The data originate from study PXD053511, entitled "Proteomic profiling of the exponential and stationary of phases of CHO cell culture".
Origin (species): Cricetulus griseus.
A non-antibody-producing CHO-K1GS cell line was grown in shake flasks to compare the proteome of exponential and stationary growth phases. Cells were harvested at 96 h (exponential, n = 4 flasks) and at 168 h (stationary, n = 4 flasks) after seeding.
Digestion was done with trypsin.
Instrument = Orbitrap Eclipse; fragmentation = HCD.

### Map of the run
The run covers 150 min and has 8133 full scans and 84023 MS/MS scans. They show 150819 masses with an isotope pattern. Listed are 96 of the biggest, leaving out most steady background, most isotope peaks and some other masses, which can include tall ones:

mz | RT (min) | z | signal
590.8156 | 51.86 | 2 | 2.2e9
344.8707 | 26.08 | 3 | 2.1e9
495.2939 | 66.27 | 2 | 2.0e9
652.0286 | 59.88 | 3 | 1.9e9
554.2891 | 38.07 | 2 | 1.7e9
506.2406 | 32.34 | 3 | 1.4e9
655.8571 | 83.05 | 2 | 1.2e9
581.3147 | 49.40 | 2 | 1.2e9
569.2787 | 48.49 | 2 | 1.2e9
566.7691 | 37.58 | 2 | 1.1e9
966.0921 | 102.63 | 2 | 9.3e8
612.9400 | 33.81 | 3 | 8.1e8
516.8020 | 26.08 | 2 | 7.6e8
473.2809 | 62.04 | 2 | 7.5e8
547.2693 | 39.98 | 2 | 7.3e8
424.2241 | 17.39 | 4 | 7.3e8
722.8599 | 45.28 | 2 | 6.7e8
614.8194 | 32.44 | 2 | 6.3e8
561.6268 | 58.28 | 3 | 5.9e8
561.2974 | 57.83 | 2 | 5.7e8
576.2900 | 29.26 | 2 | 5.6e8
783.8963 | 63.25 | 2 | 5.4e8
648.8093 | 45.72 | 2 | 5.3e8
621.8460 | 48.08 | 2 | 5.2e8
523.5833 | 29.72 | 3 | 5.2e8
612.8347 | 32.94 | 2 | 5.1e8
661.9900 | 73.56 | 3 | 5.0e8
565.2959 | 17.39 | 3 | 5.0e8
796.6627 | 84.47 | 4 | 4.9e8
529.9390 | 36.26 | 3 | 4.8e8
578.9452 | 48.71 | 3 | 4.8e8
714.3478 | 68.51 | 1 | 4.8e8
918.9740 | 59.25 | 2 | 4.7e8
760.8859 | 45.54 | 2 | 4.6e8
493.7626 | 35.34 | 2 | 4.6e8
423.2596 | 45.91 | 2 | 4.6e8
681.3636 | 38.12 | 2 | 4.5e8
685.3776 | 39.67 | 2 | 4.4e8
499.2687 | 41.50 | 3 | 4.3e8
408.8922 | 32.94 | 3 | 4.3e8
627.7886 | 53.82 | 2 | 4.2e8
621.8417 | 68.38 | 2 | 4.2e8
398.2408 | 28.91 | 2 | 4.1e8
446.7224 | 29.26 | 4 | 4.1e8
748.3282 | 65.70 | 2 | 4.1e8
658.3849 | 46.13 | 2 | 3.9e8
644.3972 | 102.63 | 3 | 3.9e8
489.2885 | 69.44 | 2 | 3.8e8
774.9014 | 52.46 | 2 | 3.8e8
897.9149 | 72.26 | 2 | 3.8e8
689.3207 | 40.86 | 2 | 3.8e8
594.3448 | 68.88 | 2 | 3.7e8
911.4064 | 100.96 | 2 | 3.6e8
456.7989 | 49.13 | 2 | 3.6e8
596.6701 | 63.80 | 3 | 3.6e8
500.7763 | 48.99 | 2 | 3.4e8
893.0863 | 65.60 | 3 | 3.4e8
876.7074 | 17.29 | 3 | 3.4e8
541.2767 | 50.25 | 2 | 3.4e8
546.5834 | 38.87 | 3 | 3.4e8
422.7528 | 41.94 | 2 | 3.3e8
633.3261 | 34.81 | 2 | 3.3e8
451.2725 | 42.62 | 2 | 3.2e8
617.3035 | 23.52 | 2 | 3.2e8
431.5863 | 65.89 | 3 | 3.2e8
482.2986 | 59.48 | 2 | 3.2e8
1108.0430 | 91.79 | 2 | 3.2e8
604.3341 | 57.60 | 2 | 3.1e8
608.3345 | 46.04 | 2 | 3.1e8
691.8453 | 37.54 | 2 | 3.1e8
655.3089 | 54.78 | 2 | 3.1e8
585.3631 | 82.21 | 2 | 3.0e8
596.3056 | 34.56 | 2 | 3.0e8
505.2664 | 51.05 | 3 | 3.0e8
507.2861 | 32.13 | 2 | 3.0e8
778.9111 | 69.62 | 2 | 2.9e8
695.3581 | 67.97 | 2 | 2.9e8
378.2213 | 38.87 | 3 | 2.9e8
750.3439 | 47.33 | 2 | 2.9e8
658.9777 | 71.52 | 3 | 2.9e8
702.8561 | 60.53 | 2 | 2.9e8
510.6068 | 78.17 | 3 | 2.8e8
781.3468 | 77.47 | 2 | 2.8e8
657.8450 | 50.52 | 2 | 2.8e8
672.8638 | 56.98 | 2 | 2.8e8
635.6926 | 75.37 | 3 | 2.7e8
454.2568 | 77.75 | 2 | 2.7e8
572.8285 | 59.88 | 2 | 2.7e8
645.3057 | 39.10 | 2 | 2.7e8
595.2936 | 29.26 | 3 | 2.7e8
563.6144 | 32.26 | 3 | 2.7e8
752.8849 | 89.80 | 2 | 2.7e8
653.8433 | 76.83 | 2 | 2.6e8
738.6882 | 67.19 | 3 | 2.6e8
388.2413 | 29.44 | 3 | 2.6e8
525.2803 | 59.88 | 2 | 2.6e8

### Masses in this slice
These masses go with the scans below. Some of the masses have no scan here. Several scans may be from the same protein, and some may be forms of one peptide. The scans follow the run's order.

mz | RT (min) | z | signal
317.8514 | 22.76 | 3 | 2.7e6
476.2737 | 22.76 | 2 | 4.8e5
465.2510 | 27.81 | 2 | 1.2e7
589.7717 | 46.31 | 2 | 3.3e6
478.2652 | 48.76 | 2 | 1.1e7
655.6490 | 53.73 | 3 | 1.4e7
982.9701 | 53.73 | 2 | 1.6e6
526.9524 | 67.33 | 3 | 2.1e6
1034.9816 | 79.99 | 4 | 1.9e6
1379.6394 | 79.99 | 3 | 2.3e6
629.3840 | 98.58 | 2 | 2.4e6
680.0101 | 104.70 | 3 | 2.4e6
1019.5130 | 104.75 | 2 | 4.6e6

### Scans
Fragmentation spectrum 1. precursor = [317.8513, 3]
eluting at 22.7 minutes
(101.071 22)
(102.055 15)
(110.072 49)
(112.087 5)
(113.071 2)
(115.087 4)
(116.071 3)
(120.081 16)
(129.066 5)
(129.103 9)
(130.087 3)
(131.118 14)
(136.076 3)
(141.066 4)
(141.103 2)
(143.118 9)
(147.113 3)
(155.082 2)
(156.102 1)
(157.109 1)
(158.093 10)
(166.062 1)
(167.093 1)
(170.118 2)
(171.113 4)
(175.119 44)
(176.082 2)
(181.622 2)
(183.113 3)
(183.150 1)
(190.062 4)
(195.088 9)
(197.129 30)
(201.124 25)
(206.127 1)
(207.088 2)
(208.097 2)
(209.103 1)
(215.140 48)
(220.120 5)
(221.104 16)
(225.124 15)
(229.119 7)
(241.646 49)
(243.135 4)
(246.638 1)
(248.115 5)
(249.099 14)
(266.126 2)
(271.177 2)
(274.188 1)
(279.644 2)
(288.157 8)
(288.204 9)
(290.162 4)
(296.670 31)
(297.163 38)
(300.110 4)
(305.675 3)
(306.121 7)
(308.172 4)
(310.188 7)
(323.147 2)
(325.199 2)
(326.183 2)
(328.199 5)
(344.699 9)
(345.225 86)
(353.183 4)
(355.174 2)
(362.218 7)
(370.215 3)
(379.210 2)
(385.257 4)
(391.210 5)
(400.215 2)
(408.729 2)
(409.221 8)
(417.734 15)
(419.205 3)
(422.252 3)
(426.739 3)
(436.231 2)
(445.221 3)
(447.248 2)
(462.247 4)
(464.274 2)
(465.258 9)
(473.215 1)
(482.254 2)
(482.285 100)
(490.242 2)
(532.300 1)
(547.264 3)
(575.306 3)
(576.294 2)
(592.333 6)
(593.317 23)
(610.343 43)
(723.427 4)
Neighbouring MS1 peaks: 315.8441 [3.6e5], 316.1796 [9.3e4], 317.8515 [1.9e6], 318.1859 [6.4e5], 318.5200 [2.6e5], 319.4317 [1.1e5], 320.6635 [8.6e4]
Peak assignments: 101.07 [Imm-Q], 102.06 [Imm-E], 110.07 [Imm-H], 112.09 [Imm-R-NH3], 143.12 [int(GL-CO)], 157.11 [y1-H2O+], 158.09 [y1-NH3+], 167.09 [int(HG-CO)], 171.11 [int(GL)], 175.12 [y1+], 195.09 [int(HG)], 201.12 [a2+], 215.14 [int(EL-CO)], 225.12 [int(EL-H2O)], 229.12 [b2+], 241.65 [y4++], 243.14 [int(EL)], 266.13 [int(QH)], 271.18 [y2-NH3+], 288.20 [y2+], 297.16 [y5-NH3++], 305.68 [y5++], 308.17 [int(HGL)], 323.15 [int(QHG)], 328.20 [y3-NH3+], 345.23 [y3+], 362.22 [y6++], 379.21 [int(LQH)], 417.73 [y7-H2O++], 426.74 [y7++], 436.23 [int(LQHG)], 464.27 [y4-H2O+], 465.26 [y4-NH3+], 482.29 [y4+], 593.32 [y5-NH3+], 610.34 [y5+], 723.43 [y6+]
Candidate peptides:
#1 VELQHGLR, very high, 99%
Source protein: Small ribosomal subunit protein mS27 (Mrps27, G3HIT8)

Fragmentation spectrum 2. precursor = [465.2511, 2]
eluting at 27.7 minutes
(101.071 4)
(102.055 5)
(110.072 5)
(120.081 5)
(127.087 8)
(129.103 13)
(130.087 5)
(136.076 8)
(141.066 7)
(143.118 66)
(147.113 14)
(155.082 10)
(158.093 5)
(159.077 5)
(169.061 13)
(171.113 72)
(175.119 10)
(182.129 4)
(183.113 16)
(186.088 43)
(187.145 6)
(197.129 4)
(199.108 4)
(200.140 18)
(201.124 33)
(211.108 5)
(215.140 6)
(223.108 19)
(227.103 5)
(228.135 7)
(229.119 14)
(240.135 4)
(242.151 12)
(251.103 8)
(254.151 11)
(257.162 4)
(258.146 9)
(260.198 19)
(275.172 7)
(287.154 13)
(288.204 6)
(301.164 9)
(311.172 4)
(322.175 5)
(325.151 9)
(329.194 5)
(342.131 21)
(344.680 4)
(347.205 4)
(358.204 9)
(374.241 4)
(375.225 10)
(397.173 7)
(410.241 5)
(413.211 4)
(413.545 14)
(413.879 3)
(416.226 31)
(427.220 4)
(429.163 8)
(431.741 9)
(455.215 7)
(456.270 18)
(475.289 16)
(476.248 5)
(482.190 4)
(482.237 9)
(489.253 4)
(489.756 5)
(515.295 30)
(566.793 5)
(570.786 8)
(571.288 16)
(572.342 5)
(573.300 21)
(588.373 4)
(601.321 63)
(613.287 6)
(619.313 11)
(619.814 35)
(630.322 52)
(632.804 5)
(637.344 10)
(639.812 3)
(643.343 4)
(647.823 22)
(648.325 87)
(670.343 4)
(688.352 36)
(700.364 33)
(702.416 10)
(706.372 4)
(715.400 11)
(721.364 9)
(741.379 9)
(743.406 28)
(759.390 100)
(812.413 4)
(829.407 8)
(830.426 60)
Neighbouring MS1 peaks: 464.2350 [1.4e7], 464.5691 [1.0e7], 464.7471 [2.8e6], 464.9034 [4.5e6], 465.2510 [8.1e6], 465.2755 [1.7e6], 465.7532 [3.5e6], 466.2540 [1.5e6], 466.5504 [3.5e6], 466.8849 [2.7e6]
Peak assignments: 102.06 [Imm-E], 129.10 [y1-H2O+], 130.09 [y1-NH3+], 143.12 [a2+], 147.11 [y1+], 171.11 [b2+], 242.15 [b3+], 260.20 [y2+], 301.16 [y5++], 311.17 [b4-H2O+], 342.13 [int(PED)], 344.68 [y6++], 375.23 [y3+], 429.16 [int(SPED)], 455.22 [int(PEDL)], 601.32 [y5+], 670.34 [y6-H2O+], 688.35 [y6+], 741.38 [y7-H2O+], 759.39 [y7+], 812.41 [y8-H2O+], 830.43 [y8+]
Candidate peptides:
#1 VAASPEDLK, very high, 99%
Source protein: Small ribosomal subunit protein mS27 (Mrps27, G3HIT8)
Further peaks fit a co-eluting peptide: ANIDVSGPR/2 at m/z 464.75, with 175.12 [y1+], 186.09 [b2+], 329.19 [y3+], 416.23 [y4+], 515.30 [y5+], 630.32 [y6+], 743.41 [y7+]

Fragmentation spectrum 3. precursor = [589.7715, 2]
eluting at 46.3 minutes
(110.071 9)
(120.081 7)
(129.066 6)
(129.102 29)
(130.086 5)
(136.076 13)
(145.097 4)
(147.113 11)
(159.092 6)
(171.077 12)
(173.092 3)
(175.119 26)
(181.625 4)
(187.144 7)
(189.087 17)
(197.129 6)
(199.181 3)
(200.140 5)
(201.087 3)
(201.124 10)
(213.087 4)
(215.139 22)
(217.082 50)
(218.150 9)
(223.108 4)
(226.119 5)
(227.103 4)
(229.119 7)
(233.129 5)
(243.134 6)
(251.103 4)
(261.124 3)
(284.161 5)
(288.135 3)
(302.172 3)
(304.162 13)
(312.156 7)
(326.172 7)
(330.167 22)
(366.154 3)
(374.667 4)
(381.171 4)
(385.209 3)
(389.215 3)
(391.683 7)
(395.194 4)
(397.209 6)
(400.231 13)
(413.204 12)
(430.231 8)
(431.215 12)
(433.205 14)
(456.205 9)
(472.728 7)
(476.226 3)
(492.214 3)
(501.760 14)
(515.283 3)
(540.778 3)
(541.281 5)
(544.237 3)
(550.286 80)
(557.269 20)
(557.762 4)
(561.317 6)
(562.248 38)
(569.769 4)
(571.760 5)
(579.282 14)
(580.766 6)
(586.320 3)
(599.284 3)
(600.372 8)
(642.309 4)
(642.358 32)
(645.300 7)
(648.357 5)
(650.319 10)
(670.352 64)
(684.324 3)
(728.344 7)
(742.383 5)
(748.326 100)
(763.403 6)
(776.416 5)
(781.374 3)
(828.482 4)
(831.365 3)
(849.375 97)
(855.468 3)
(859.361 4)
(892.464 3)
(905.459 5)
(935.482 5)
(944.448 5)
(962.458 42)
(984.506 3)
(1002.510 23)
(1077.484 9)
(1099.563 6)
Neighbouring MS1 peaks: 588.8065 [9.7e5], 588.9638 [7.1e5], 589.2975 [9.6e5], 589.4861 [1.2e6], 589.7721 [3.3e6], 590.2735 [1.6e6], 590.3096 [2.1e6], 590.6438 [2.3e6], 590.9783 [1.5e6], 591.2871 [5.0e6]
Peak assignments: 159.09 [Imm-W], 175.12 [y1+], 187.14 [int(LT-CO)], 189.09 [a2+], 197.13 [int(LT-H2O)], 201.12 [int(DL-CO)], 215.14 [int(LT)], 217.08 [b2+], 229.12 [int(DL)], 288.14 [int(TW)], 302.17 [a3+], 304.16 [y2+], 312.16 [b3-H2O+], 330.17 [b3+], 366.15 [y5-NH3++], 374.67 [y5++], 413.20 [b4-H2O+], 431.22 [b4+], 433.21 [y3+], 472.73 [y7-H2O++], 544.24 [y4-H2O+], 562.25 [y4+], 580.77 [parent-H2O++], 599.28 [b5-H2O+], 748.33 [y5+], 831.37 [y6-H2O+], 849.38 [y6+], 944.45 [y7-H2O+], 962.46 [y7+], 1077.48 [y8+]
Candidate peptides:
#1 TDLTWEEER, very high, 99%
Source protein: Small ribosomal subunit protein mS27 (Mrps27, G3HIT8)
Further peaks fit a co-eluting peptide: DREVGIPPEQSLETAK/3 at m/z 590.31, with 147.11 [y1+], 218.15 [y2+], 557.27 [b5+], 648.36 [y6+], 670.35 [b6+], 776.42 [y7+], 905.46 [y8+], 1002.51 [y9+], 1099.56 [y10+]

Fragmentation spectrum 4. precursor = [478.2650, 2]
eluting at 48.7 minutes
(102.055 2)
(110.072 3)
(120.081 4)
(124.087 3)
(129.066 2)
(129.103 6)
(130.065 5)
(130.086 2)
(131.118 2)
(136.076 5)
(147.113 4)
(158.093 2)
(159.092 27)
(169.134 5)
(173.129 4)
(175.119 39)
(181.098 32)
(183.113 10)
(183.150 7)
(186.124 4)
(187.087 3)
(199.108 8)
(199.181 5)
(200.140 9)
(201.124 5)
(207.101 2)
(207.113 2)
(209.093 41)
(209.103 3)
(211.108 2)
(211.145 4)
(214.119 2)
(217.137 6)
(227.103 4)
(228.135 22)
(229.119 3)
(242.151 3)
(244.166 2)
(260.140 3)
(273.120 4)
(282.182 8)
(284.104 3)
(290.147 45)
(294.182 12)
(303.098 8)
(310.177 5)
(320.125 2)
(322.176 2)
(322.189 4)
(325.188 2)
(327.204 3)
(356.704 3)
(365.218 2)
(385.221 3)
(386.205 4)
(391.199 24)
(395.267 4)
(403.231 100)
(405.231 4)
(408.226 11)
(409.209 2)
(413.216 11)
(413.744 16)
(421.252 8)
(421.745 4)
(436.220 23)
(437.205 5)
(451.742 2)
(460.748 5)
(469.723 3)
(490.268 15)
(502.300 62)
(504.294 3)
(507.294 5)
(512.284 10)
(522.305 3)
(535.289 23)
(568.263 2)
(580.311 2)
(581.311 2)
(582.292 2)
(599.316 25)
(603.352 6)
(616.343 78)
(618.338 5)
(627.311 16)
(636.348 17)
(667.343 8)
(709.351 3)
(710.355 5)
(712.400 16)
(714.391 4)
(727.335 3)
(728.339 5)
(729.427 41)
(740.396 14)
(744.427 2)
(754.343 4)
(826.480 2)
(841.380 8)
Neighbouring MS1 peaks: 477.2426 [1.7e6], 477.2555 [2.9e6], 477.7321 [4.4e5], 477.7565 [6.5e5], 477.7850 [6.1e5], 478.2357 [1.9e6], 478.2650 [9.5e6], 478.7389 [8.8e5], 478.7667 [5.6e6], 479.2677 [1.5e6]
Peak assignments: 102.06 [a1+], 158.09 [y1-NH3+], 175.12 [y1+], 183.15 [int(PL-CO)], 186.12 [int(NV-CO)], 199.11 [a2+], 200.14 [int(LN-CO)], 201.12 [int(LD-CO)], 209.09 [b2-H2O+], 211.15 [int(PL)], 214.12 [int(NV)], 227.10 [b2+], 228.14 [int(LN)], 229.12 [int(LD)], 273.12 [y2-NH3+], 290.15 [y2+], 322.18 [b3-H2O+], 325.19 [int(PLN)], 327.20 [int(LNV)], 356.70 [y6-NH3++], 365.22 [y6++], 385.22 [y3-H2O+], 386.21 [y3-NH3+], 403.23 [y3+], 405.23 [y7-NH3++], 413.74 [y7++], 436.22 [b4-H2O+], 437.21 [b4-NH3+], 502.30 [y4+], 535.29 [b5-H2O+], 599.32 [y5-NH3+], 616.34 [y5+], 712.40 [y6-NH3+], 729.43 [y6+], 826.48 [y7+]
Candidate peptides:
#1 EPLNVLDR, very high, 99%
Source protein: Small ribosomal subunit protein mS27 (Mrps27, G3HIT8)

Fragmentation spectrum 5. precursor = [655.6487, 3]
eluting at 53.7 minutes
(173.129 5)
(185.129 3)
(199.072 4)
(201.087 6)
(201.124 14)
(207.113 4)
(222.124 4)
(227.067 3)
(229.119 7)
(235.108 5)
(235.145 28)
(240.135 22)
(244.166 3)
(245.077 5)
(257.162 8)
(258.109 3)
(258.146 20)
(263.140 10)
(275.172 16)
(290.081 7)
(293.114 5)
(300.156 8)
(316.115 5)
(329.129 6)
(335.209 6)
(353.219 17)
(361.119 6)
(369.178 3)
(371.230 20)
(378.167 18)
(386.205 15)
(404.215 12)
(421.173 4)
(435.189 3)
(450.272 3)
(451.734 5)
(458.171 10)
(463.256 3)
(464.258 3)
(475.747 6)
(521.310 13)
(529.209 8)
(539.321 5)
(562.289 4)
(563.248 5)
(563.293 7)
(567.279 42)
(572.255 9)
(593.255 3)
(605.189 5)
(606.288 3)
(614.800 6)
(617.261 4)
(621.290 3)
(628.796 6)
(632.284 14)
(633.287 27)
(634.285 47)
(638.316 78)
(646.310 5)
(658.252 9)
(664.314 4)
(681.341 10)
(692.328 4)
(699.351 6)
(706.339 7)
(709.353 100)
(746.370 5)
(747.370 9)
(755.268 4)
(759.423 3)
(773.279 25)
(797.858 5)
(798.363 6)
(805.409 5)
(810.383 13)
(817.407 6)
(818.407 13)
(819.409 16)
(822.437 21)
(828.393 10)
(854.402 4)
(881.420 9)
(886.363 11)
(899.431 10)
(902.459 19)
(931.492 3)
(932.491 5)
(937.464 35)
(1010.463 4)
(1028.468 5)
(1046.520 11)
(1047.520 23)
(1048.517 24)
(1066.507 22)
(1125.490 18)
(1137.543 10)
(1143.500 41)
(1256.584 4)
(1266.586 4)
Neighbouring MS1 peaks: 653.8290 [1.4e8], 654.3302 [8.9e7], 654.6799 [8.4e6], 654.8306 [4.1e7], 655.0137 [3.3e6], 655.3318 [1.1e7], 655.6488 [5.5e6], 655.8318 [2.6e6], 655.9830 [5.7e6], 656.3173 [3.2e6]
Peak assignments: 185.13 [int(LA)], 201.09 [int(EA)], 201.12 [int(DL-CO)], 207.11 [int(AY-CO)], 227.07 [int(ED-H2O)], 229.12 [int(DL)], 235.11 [int(AY)], 240.14 [b2-H2O+], 245.08 [int(ED)], 257.16 [y2-H2O+], 258.11 [int(EQ)], 258.15 [b2+], 275.17 [y2+], 290.08 [int(C(+57.02)E)], 293.11 [int(YE)], 300.16 [int(DLA)], 316.12 [int(AED)], 329.13 [int(PAC(+57.02))], 353.22 [b3-H2O+], 361.12 [int(AC(+57.02)E)], 371.23 [b3+], 386.21 [y3-H2O+], 404.22 [y3+], 421.17 [int(YEQ)], 435.19 [int(AAYE)], 450.27 [b4-H2O+], 458.17 [int(PAC(+57.02)E)], 521.31 [b5-H2O+], 529.21 [int(PAC(+57.02)EA)], 539.32 [b5+], 563.25 [b10-H2O++], 567.28 [y4+], 572.26 [b10++], 621.29 [y5-NH3+], 628.80 [b11++], 638.32 [y5+], 658.25 [int(PAC(+57.02)EAE)], 664.31 [b12++], 681.34 [b6-H2O+], 692.33 [y6-NH3+], 699.35 [b6+], 709.35 [y6+], 797.86 [y14++], 798.36 [y14++ iso1], 805.41 [y7-NH3+], 810.38 [b7-H2O+], 822.44 [y7+], 828.39 [b7+], 854.40 [y15++], 881.42 [b8-H2O+], 899.43 [b8+], 937.46 [y8+], 1010.46 [b9-H2O+], 1028.47 [b9+], 1066.51 [y9+], 1125.49 [b10-H2O+], 1137.54 [y10+], 1143.50 [b10+], 1256.58 [b11+], 1266.59 [y11+]
Candidate peptides:
#1 EKLPAC(+57.02)EAEDLAAYEQK, very high, 99%
Source protein: Small ribosomal subunit protein mS27 (Mrps27, G3HIT8)

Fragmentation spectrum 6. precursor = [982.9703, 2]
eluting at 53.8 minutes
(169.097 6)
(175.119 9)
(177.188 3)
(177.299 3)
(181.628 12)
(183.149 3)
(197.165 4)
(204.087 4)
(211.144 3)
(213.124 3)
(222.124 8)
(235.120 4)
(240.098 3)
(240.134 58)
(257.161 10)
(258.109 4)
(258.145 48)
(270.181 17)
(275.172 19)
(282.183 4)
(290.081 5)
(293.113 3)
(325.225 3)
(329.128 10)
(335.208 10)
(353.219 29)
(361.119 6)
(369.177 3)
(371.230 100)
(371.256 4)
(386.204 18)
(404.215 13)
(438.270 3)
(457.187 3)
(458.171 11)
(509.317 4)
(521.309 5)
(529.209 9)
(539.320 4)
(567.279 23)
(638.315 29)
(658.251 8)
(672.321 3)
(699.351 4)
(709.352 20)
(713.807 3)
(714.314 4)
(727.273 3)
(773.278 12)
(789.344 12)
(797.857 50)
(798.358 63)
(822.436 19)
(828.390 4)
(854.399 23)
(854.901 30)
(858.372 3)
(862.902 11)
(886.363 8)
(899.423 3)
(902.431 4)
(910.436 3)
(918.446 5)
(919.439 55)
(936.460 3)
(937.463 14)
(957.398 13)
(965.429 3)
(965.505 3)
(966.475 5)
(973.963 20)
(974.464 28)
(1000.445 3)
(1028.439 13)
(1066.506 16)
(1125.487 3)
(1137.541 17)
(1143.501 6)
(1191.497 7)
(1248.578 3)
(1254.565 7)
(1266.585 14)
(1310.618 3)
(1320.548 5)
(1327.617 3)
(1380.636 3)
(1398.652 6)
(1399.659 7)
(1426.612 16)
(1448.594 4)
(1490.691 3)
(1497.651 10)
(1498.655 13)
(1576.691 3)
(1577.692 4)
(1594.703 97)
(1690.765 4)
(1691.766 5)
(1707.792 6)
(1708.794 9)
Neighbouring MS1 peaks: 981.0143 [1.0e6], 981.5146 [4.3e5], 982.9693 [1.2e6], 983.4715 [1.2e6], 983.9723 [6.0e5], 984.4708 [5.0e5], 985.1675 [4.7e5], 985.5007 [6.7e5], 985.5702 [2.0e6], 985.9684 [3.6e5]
The same neutral mass as scan 5, at another charge and at about the same time. Recurring here: scan 5's y6+, y7+, y8+, y9+, y10+, y11+, y14++ and y15++.
Peak assignments: 169.10 [int(PA)], 183.15 [int(LP-CO)], 211.14 [int(LP)], 240.10 [int(EQ-H2O)], 240.13 [b2-H2O+], 257.16 [y2-H2O+], 258.11 [int(EQ)], 258.15 [b2+], 275.17 [y2+], 282.18 [int(LPA)], 290.08 [int(C(+57.02)E)], 293.11 [int(YE)], 329.13 [int(PAC(+57.02))], 353.22 [b3-H2O+], 361.12 [int(AC(+57.02)E)], 371.23 [b3+], 386.20 [y3-H2O+], 404.22 [y3+], 458.17 [int(PAC(+57.02)E)], 521.31 [b5-H2O+], 529.21 [int(PAC(+57.02)EA)], 539.32 [b5+], 567.28 [y4+], 638.32 [y5+], 658.25 [int(PAC(+57.02)EAE)], 699.35 [b6+], 709.35 [y6+], 713.81 [y12++], 714.31 [y12++ iso1], 789.34 [y14-NH3++], 797.86 [y14++], 798.36 [y14++ iso1], 822.44 [y7+], 828.39 [b7+], 854.40 [y15++], 854.90 [y15++ iso1], 899.42 [b8+], 918.45 [y16++], 937.46 [y8+], 973.96 [parent-H2O++], 974.46 [parent-NH3++], 1066.51 [y9+], 1125.49 [b10-H2O+], 1137.54 [y10+], 1143.50 [b10+], 1248.58 [y11-H2O+], 1266.59 [y11+], 1327.62 [b12+], 1380.64 [b13-H2O+], 1398.65 [b13+], 1399.66 [b13+ iso1], 1426.61 [y12+], 1497.65 [y13+], 1498.66 [y13+ iso1], 1576.69 [y14-H2O+], 1577.69 [y14-NH3+], 1594.70 [y14+], 1690.77 [b15+], 1691.77 [b15+ iso1], 1707.79 [y15+], 1708.79 [y15+ iso1]
Candidate peptides:
#1 EKLPAC(+57.02)EAEDLAAYEQK, very high, 99%
Source protein: Small ribosomal subunit protein mS27 (Mrps27, G3HIT8)

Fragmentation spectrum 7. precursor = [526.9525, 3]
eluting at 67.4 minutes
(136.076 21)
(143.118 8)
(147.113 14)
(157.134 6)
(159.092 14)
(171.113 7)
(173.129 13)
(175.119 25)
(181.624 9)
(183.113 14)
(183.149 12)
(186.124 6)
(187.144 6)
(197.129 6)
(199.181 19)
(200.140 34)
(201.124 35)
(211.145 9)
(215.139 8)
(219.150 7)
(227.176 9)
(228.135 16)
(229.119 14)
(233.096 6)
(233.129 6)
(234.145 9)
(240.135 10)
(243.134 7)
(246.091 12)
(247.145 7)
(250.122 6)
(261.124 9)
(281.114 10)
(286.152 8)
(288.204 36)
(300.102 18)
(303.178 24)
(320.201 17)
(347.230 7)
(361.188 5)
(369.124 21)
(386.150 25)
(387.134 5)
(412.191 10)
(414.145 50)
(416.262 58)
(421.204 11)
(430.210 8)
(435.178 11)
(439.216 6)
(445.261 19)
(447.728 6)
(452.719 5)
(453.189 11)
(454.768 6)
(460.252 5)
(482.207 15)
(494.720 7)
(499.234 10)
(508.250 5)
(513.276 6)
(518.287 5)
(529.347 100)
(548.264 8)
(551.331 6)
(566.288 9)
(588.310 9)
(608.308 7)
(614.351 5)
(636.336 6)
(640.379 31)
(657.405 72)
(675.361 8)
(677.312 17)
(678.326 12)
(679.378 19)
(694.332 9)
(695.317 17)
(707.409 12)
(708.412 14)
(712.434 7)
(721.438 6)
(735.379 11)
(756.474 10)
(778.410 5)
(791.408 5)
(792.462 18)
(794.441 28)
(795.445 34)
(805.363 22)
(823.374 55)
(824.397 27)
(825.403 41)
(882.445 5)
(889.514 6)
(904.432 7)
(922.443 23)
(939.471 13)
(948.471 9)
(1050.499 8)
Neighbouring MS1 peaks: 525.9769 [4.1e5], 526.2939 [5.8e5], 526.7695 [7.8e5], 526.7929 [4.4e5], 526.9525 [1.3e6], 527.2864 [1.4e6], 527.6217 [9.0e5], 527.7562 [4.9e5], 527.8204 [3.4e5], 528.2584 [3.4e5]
Peak assignments: 159.09 [Imm-W], 175.12 [y1+], 286.15 [y2-NH3+], 303.18 [y2+], 412.19 [b6++], 416.26 [y3+], 435.18 [b3-H2O+], 452.72 [b7-H2O++], 453.19 [b3+], 508.25 [int(HLEQ)], 529.35 [y4+], 548.26 [b4-H2O+], 640.38 [y5-NH3+], 657.41 [y5+], 677.31 [b5-H2O+], 695.32 [b5+], 756.47 [y6+], 805.36 [b6-H2O+], 823.37 [b6+], 904.43 [b7-H2O+], 922.44 [b7+], 1050.50 [b8+]
Candidate peptides:
#1 EWHLEQVQLIQR, very high, 99%
Source protein: Small ribosomal subunit protein mS27 (Mrps27, G3HIT8)
Further peaks fit a co-eluting peptide: IGFFQGDIR/2 at m/z 526.78, with 171.11 [b2+], 288.20 [y2+], 460.25 [y4+], 588.31 [y5+], 735.38 [y6+], 882.45 [y7+], 939.47 [y8+]

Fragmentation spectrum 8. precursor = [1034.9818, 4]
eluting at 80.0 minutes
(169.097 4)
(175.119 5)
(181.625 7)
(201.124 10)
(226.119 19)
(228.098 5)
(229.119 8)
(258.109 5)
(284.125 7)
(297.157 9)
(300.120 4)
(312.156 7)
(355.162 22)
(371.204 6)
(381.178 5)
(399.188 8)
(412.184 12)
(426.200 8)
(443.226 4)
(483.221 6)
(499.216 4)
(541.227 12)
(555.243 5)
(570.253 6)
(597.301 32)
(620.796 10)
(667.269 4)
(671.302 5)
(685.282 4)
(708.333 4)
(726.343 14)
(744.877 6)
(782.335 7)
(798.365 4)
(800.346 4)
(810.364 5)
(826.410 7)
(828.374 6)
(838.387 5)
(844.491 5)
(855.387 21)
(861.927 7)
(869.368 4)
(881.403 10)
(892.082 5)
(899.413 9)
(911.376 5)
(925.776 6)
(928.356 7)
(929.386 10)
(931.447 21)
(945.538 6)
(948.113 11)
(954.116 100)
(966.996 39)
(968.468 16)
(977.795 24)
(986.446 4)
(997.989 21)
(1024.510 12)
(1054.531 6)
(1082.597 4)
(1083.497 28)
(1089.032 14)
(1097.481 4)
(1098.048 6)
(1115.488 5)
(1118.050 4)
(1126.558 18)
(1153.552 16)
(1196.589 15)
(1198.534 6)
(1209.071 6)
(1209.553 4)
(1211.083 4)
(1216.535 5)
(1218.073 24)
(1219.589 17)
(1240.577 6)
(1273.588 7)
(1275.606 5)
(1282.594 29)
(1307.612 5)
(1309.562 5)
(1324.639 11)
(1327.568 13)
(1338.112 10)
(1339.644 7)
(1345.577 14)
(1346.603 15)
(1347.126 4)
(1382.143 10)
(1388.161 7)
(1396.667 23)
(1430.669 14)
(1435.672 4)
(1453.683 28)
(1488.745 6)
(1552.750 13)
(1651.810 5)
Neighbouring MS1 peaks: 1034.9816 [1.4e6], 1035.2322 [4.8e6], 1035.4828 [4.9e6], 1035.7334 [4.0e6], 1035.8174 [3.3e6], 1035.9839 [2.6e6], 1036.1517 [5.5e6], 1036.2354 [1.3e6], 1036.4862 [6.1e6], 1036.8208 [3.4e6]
Peak assignments: 169.10 [int(PA)], 201.12 [a2+], 226.12 [int(PQ)], 229.12 [b2+], 258.11 [int(QE)], 284.13 [int(PAD)], 312.16 [b3-H2O+], 355.16 [y6-NH3++], 371.20 [y3+], 399.19 [b4-H2O+], 412.18 [int(PADQ)], 483.22 [y4-NH3+], 541.23 [int(PQEGE)], 570.25 [int(PADQAS)], 597.30 [y5+], 708.33 [y6-H2O+], 726.34 [y6+], 810.36 [b8-H2O+], 828.37 [b8+], 855.39 [y7+], 881.40 [b9-H2O+], 899.41 [b9+], 931.45 [y26+++], 968.47 [y8+], 986.45 [b10+], 997.99 [y18++], 1054.53 [y19++], 1083.50 [y9+], 1089.03 [y20-H2O++], 1097.48 [b11-H2O+], 1098.05 [y20++], 1115.49 [b11+], 1118.05 [y21-NH3++], 1126.56 [y21++], 1196.59 [y10+], 1198.53 [b12-H2O+], 1211.08 [y23-NH3++], 1216.54 [b12+], 1219.59 [y23++], 1275.61 [y24-NH3++], 1307.61 [y11-NH3+], 1324.64 [y11+], 1327.57 [b13-H2O+], 1345.58 [b13+], 1388.16 [y26-NH3++], 1396.67 [y26++], 1435.67 [y12-H2O+], 1453.68 [y12+], 1552.75 [y13+]
Candidate peptides:
#1 EVTSPADQASETEPQEGEGSLGSANLVEQLDIEEPEHSK, very high, 99%
Source protein: Small ribosomal subunit protein mS27 (Mrps27, G3HIT8)
Further peaks fit a co-eluting peptide: SSAPAQEEEEDPLAYYENHTSQIEIVR/3 at m/z 1035.82, with 175.12 [y1+], 671.30 [b7+], 800.35 [b8+], 844.49 [y7+], 929.39 [b9+], 945.54 [y8+], 1082.60 [y9+], 1488.75 [y12+], 1651.81 [y13+]

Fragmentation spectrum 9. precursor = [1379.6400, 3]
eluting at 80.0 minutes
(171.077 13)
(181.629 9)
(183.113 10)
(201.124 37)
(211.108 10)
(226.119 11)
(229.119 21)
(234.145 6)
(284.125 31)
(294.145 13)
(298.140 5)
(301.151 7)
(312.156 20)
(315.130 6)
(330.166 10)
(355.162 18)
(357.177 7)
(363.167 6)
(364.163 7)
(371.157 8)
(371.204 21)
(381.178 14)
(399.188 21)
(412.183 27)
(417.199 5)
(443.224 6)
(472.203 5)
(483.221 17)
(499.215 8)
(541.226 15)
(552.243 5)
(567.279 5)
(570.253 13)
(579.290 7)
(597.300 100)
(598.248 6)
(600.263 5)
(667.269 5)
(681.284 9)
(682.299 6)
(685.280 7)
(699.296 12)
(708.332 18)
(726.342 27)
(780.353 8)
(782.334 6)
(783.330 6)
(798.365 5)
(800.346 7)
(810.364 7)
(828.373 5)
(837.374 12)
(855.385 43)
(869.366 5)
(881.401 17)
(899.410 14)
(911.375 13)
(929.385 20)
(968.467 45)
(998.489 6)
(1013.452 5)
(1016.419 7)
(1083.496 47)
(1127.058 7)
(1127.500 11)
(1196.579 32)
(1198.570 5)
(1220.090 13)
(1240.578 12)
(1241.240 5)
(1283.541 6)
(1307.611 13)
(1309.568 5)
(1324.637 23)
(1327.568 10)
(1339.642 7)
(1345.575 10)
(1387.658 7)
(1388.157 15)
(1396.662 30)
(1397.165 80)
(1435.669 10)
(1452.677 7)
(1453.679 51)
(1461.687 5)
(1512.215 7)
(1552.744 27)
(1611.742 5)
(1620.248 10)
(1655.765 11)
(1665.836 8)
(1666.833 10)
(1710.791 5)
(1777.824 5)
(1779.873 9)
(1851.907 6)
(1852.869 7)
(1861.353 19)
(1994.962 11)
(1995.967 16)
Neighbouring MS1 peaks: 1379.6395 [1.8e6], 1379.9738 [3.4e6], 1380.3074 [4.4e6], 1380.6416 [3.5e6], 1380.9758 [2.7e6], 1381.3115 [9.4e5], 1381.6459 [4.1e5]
The same neutral mass as scan 8, in a different charge state and at about the same time. Recurring here: that scan's y7+, y8+, y9+, y10+, y11+, y12+, y13+ and y26++.
Peak assignments: 201.12 [a2+], 211.11 [b2-H2O+], 226.12 [int(PQ)], 229.12 [b2+], 234.15 [y2+], 284.13 [int(PAD)], 312.16 [b3-H2O+], 315.13 [int(ADQ)], 330.17 [b3+], 355.16 [y6-NH3++], 357.18 [int(VEQ)], 364.16 [int(PEH)], 371.16 [int(SPAD)], 371.20 [y3+], 399.19 [b4-H2O+], 412.18 [int(PADQ)], 417.20 [b4+], 483.22 [y4-NH3+], 541.23 [int(PQEGE)], 567.28 [b6-H2O+], 570.25 [int(PADQAS)], 579.29 [y5-H2O+], 597.30 [y5+], 598.25 [int(PQEGEG)], 682.30 [b7-H2O+], 708.33 [y6-H2O+], 726.34 [y6+], 810.36 [b8-H2O+], 828.37 [b8+], 837.37 [y7-H2O+], 855.39 [y7+], 881.40 [b9-H2O+], 899.41 [b9+], 968.47 [y8+], 1083.50 [y9+], 1196.58 [y10+], 1307.61 [y11-NH3+], 1324.64 [y11+], 1327.57 [b13-H2O+], 1345.58 [b13+], 1387.66 [y26-H2O++], 1388.16 [y26-NH3++], 1396.66 [y26++], 1397.17 [y26++ iso1], 1435.67 [y12-H2O+], 1452.68 [y27-NH3++], 1453.68 [y12+], 1552.74 [y13+], 1665.84 [y14+], 1666.83 [y14+ iso1], 1710.79 [y32-NH3++], 1779.87 [y15+], 1994.96 [y18+], 1995.97 [y18+ iso1]
Candidate peptides:
#1 EVTSPADQASETEPQEGEGSLGSANLVEQLDIEEPEHSK, very high, 99%
Source protein: Small ribosomal subunit protein mS27 (Mrps27, G3HIT8)

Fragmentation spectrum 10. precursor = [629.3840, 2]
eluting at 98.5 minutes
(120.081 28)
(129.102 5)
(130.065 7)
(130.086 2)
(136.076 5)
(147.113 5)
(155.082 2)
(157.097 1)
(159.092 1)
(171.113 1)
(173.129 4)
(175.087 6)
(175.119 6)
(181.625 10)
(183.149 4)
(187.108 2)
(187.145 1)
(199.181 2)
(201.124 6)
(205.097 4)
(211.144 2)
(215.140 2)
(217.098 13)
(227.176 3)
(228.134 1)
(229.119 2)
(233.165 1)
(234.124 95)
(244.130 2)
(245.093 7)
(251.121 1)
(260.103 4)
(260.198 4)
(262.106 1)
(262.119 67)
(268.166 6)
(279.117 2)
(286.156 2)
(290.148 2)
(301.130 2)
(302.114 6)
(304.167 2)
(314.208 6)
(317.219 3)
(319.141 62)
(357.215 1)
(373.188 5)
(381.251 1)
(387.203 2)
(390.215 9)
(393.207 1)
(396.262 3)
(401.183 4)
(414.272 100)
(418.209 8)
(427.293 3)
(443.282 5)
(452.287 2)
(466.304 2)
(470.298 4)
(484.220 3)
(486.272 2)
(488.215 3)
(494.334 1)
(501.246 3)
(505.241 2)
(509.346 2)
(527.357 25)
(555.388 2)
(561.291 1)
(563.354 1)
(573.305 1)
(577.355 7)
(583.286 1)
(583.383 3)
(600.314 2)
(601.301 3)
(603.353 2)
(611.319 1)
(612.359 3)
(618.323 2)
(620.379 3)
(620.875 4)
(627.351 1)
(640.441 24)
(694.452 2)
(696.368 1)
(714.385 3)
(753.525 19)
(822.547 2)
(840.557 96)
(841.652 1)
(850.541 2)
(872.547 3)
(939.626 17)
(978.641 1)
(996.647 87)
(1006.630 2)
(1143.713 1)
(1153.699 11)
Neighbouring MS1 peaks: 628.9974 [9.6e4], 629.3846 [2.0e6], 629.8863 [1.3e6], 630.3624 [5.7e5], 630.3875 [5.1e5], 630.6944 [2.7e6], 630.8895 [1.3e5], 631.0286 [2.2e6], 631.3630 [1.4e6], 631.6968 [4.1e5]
Peak assignments: 120.08 [Imm-F], 129.10 [y1-H2O+], 130.09 [y1-NH3+], 147.11 [y1+], 155.08 [int(PG)], 157.10 [int(GV)], 171.11 [int(GL)], 173.13 [int(SL-CO)], 183.15 [int(LP-CO)], 187.11 [int(VS)], 199.18 [int(LL-CO)], 201.12 [int(SL)], 205.10 [int(FG)], 211.14 [int(LP)], 227.18 [int(LL)], 234.12 [a2+], 244.13 [int(GVS)], 245.09 [b2-NH3+], 260.20 [y2+], 262.12 [b2+], 268.17 [int(LPG)], 301.13 [b3-H2O+], 302.11 [b3-NH3+], 304.17 [int(FGV)], 314.21 [int(SLL)], 317.22 [y3+], 319.14 [b3+], 357.22 [int(GVSL)], 381.25 [int(LLPG)], 390.22 [a4+], 396.26 [y4-H2O+], 401.18 [b4-NH3+], 414.27 [y4+], 418.21 [b4+], 427.29 [int(SLLL)], 488.22 [b5-NH3+], 505.24 [b5+], 527.36 [y5+], 563.35 [y11-H2O++], 600.31 [b6-H2O+], 601.30 [b6-NH3+], 618.32 [b6+], 620.38 [parent-H2O++], 620.88 [parent-NH3++], 640.44 [y6+], 714.39 [b7-NH3+], 753.53 [y7+], 822.55 [y8-H2O+], 840.56 [y8+], 939.63 [y9+], 978.64 [y10-H2O+], 996.65 [y10+], 1143.71 [y11+]
Candidate peptides:
#1 NFGVSLLLPGLK, very high, 99%
Source protein: Small ribosomal subunit protein mS27 (Mrps27, G3HIT8)

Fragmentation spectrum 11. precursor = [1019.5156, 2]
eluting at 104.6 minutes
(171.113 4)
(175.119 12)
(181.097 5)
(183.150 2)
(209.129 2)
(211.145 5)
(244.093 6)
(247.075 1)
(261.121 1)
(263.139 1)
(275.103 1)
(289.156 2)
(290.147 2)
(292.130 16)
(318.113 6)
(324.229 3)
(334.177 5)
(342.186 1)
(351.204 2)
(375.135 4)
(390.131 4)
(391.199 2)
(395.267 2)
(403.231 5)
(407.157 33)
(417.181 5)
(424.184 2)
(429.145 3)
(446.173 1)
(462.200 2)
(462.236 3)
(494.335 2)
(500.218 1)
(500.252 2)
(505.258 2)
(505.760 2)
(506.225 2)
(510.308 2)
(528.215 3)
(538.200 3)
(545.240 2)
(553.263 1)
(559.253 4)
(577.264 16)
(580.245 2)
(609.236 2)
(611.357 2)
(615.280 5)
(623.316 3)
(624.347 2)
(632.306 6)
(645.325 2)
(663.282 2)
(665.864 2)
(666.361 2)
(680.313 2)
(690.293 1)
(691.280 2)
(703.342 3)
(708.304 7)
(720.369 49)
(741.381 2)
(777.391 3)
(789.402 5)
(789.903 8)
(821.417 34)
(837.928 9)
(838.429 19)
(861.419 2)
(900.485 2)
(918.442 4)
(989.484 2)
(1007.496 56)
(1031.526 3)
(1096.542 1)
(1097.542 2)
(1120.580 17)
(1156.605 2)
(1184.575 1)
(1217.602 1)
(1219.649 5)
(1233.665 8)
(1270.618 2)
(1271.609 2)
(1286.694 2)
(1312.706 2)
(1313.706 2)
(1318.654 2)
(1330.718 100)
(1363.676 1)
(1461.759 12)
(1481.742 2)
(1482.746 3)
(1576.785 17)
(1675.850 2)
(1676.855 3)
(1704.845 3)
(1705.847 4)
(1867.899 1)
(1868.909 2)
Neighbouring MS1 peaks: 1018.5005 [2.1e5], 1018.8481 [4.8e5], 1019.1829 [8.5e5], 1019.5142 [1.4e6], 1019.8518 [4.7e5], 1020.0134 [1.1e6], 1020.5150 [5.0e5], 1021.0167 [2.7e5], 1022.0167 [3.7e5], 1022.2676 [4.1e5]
Peak assignments: 171.11 [b2+], 175.12 [y1+], 183.15 [int(PL-CO)], 211.15 [int(PL)], 244.09 [int(QD)], 247.08 [int(DM)], 263.14 [int(VY)], 290.15 [y2+], 292.13 [int(YQ)], 324.23 [int(PLI)], 334.18 [b3+], 342.19 [int(MPL)], 375.14 [int(QDM)], 391.20 [int(VYQ)], 403.23 [y3+], 407.16 [int(YQD)], 462.24 [b4+], 506.23 [int(VYQD)], 510.31 [int(PLIW)], 538.20 [int(YQDM)], 559.25 [b5-H2O+], 577.26 [b5+], 611.36 [int(PLIWT)], 623.32 [y5+], 665.86 [y11++], 666.36 [y11++ iso1], 680.31 [a6+], 690.29 [b6-H2O+], 691.28 [b6-NH3+], 703.34 [y6-NH3+], 708.30 [b6+], 720.37 [y6+], 821.42 [y7+], 918.44 [b8+], 989.48 [y8-H2O+], 1007.50 [y8+], 1031.53 [b9+], 1120.58 [y9+], 1217.60 [b10+], 1233.67 [y10+], 1312.71 [y11-H2O+], 1313.71 [y11-H2O+ iso1], 1318.65 [b11+], 1330.72 [y11+], 1461.76 [y12+], 1576.79 [y13+], 1704.85 [y14+], 1705.85 [y14+ iso1], 1867.90 [y15+], 1868.91 [y15+ iso1]
Candidate peptides:
#1 AVYQDMPLIWTPGYLDR, very high, 99%
Source protein: Small ribosomal subunit protein mS27 (Mrps27, G3HIT8)

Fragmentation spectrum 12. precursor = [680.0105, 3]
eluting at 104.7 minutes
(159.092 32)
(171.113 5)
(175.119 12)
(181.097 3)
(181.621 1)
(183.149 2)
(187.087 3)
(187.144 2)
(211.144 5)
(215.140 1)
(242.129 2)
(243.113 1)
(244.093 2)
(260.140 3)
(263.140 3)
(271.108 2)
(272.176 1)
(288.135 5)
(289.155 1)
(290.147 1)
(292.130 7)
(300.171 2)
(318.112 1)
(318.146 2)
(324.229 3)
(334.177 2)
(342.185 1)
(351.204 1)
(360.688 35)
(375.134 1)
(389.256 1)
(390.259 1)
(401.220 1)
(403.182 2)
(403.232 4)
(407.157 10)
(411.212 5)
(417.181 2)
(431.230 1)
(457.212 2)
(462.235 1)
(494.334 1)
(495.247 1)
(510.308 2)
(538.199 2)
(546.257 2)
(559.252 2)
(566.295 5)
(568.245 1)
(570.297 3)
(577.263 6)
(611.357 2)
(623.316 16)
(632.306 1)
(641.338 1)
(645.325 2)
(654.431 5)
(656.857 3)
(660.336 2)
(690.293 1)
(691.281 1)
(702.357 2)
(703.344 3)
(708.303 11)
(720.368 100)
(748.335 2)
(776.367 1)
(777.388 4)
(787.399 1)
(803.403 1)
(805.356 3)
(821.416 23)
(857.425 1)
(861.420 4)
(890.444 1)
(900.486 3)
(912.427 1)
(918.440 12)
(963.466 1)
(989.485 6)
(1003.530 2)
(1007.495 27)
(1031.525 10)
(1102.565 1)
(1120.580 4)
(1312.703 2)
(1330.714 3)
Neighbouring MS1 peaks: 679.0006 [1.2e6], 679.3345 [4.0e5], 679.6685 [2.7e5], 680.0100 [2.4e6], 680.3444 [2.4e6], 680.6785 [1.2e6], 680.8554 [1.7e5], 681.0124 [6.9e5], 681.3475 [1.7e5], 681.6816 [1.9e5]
The same neutral mass as scan 11, in a different charge state and at about the same time. Recurring here: that scan's y2+, y3+, y5+, y6+, y7+, y8+, y9+ and y11+.
Peak assignments: 159.09 [Imm-W], 171.11 [b2+], 175.12 [y1+], 183.15 [int(PL-CO)], 211.14 [int(PL)], 244.09 [int(QD)], 260.14 [int(WT-CO)], 263.14 [int(VY)], 272.18 [int(IW-CO)], 288.14 [int(WT)], 290.15 [y2+], 292.13 [int(YQ)], 300.17 [int(IW)], 318.15 [int(PGY)], 324.23 [int(PLI)], 334.18 [b3+], 342.19 [int(MPL)], 360.69 [y6++], 375.13 [int(QDM)], 401.22 [int(IWT)], 403.23 [y3+], 407.16 [int(YQD)], 411.21 [y7++], 431.23 [int(PGYL)], 457.21 [int(DMPL)], 462.24 [b4+], 495.25 [y8-H2O++], 510.31 [int(PLIW)], 538.20 [int(YQDM)], 546.26 [int(PGYLD)], 559.25 [b5-H2O+], 566.30 [y4+], 577.26 [b5+], 611.36 [int(PLIWT)], 623.32 [y5+], 656.86 [y11-H2O++], 690.29 [b6-H2O+], 691.28 [b6-NH3+], 702.36 [y6-H2O+], 703.34 [y6-NH3+], 708.30 [b6+], 720.37 [y6+], 803.40 [y7-H2O+], 805.36 [b7+], 821.42 [y7+], 890.44 [a8+], 918.44 [b8+], 989.49 [y8-H2O+], 1003.53 [a9+], 1007.50 [y8+], 1031.53 [b9+], 1102.57 [y9-H2O+], 1120.58 [y9+], 1312.70 [y11-H2O+], 1330.71 [y11+]
Candidate peptides:
#1 AVYQDMPLIWTPGYLDR, very high, 99%
Source protein: Small ribosomal subunit protein mS27 (Mrps27, G3HIT8)

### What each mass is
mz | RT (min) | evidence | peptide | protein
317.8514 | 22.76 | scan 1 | VELQHGLR | Mrps27
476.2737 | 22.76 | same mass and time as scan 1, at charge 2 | VELQHGLR | Mrps27
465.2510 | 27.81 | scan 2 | VAASPEDLK | Mrps27
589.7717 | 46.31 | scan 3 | TDLTWEEER | Mrps27
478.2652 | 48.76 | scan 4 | EPLNVLDR | Mrps27
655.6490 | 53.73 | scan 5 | EKLPAC(+57.02)EAEDLAAYEQK | Mrps27
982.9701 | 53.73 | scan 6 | EKLPAC(+57.02)EAEDLAAYEQK | Mrps27
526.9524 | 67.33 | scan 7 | EWHLEQVQLIQR | Mrps27
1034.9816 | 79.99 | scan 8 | EVTSPADQASETEPQEGEGSLGSANLVEQLDIEEPEHSK | Mrps27
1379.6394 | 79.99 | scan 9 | EVTSPADQASETEPQEGEGSLGSANLVEQLDIEEPEHSK | Mrps27
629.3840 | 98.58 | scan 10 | NFGVSLLLPGLK | Mrps27
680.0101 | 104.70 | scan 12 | AVYQDMPLIWTPGYLDR | Mrps27
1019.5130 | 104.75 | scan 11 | AVYQDMPLIWTPGYLDR | Mrps27

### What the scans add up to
- Scans 1, 2, 3, 4, 5, 6, 7, 8, 9, 10, 11 and 12: 9 peptides of Small ribosomal subunit protein mS27 (Mrps27, G3HIT8). These scans cover residues 194-214, 234-258, 266-274, 278-285, 289-327, 363-379 and 382-393 of its 415 residues.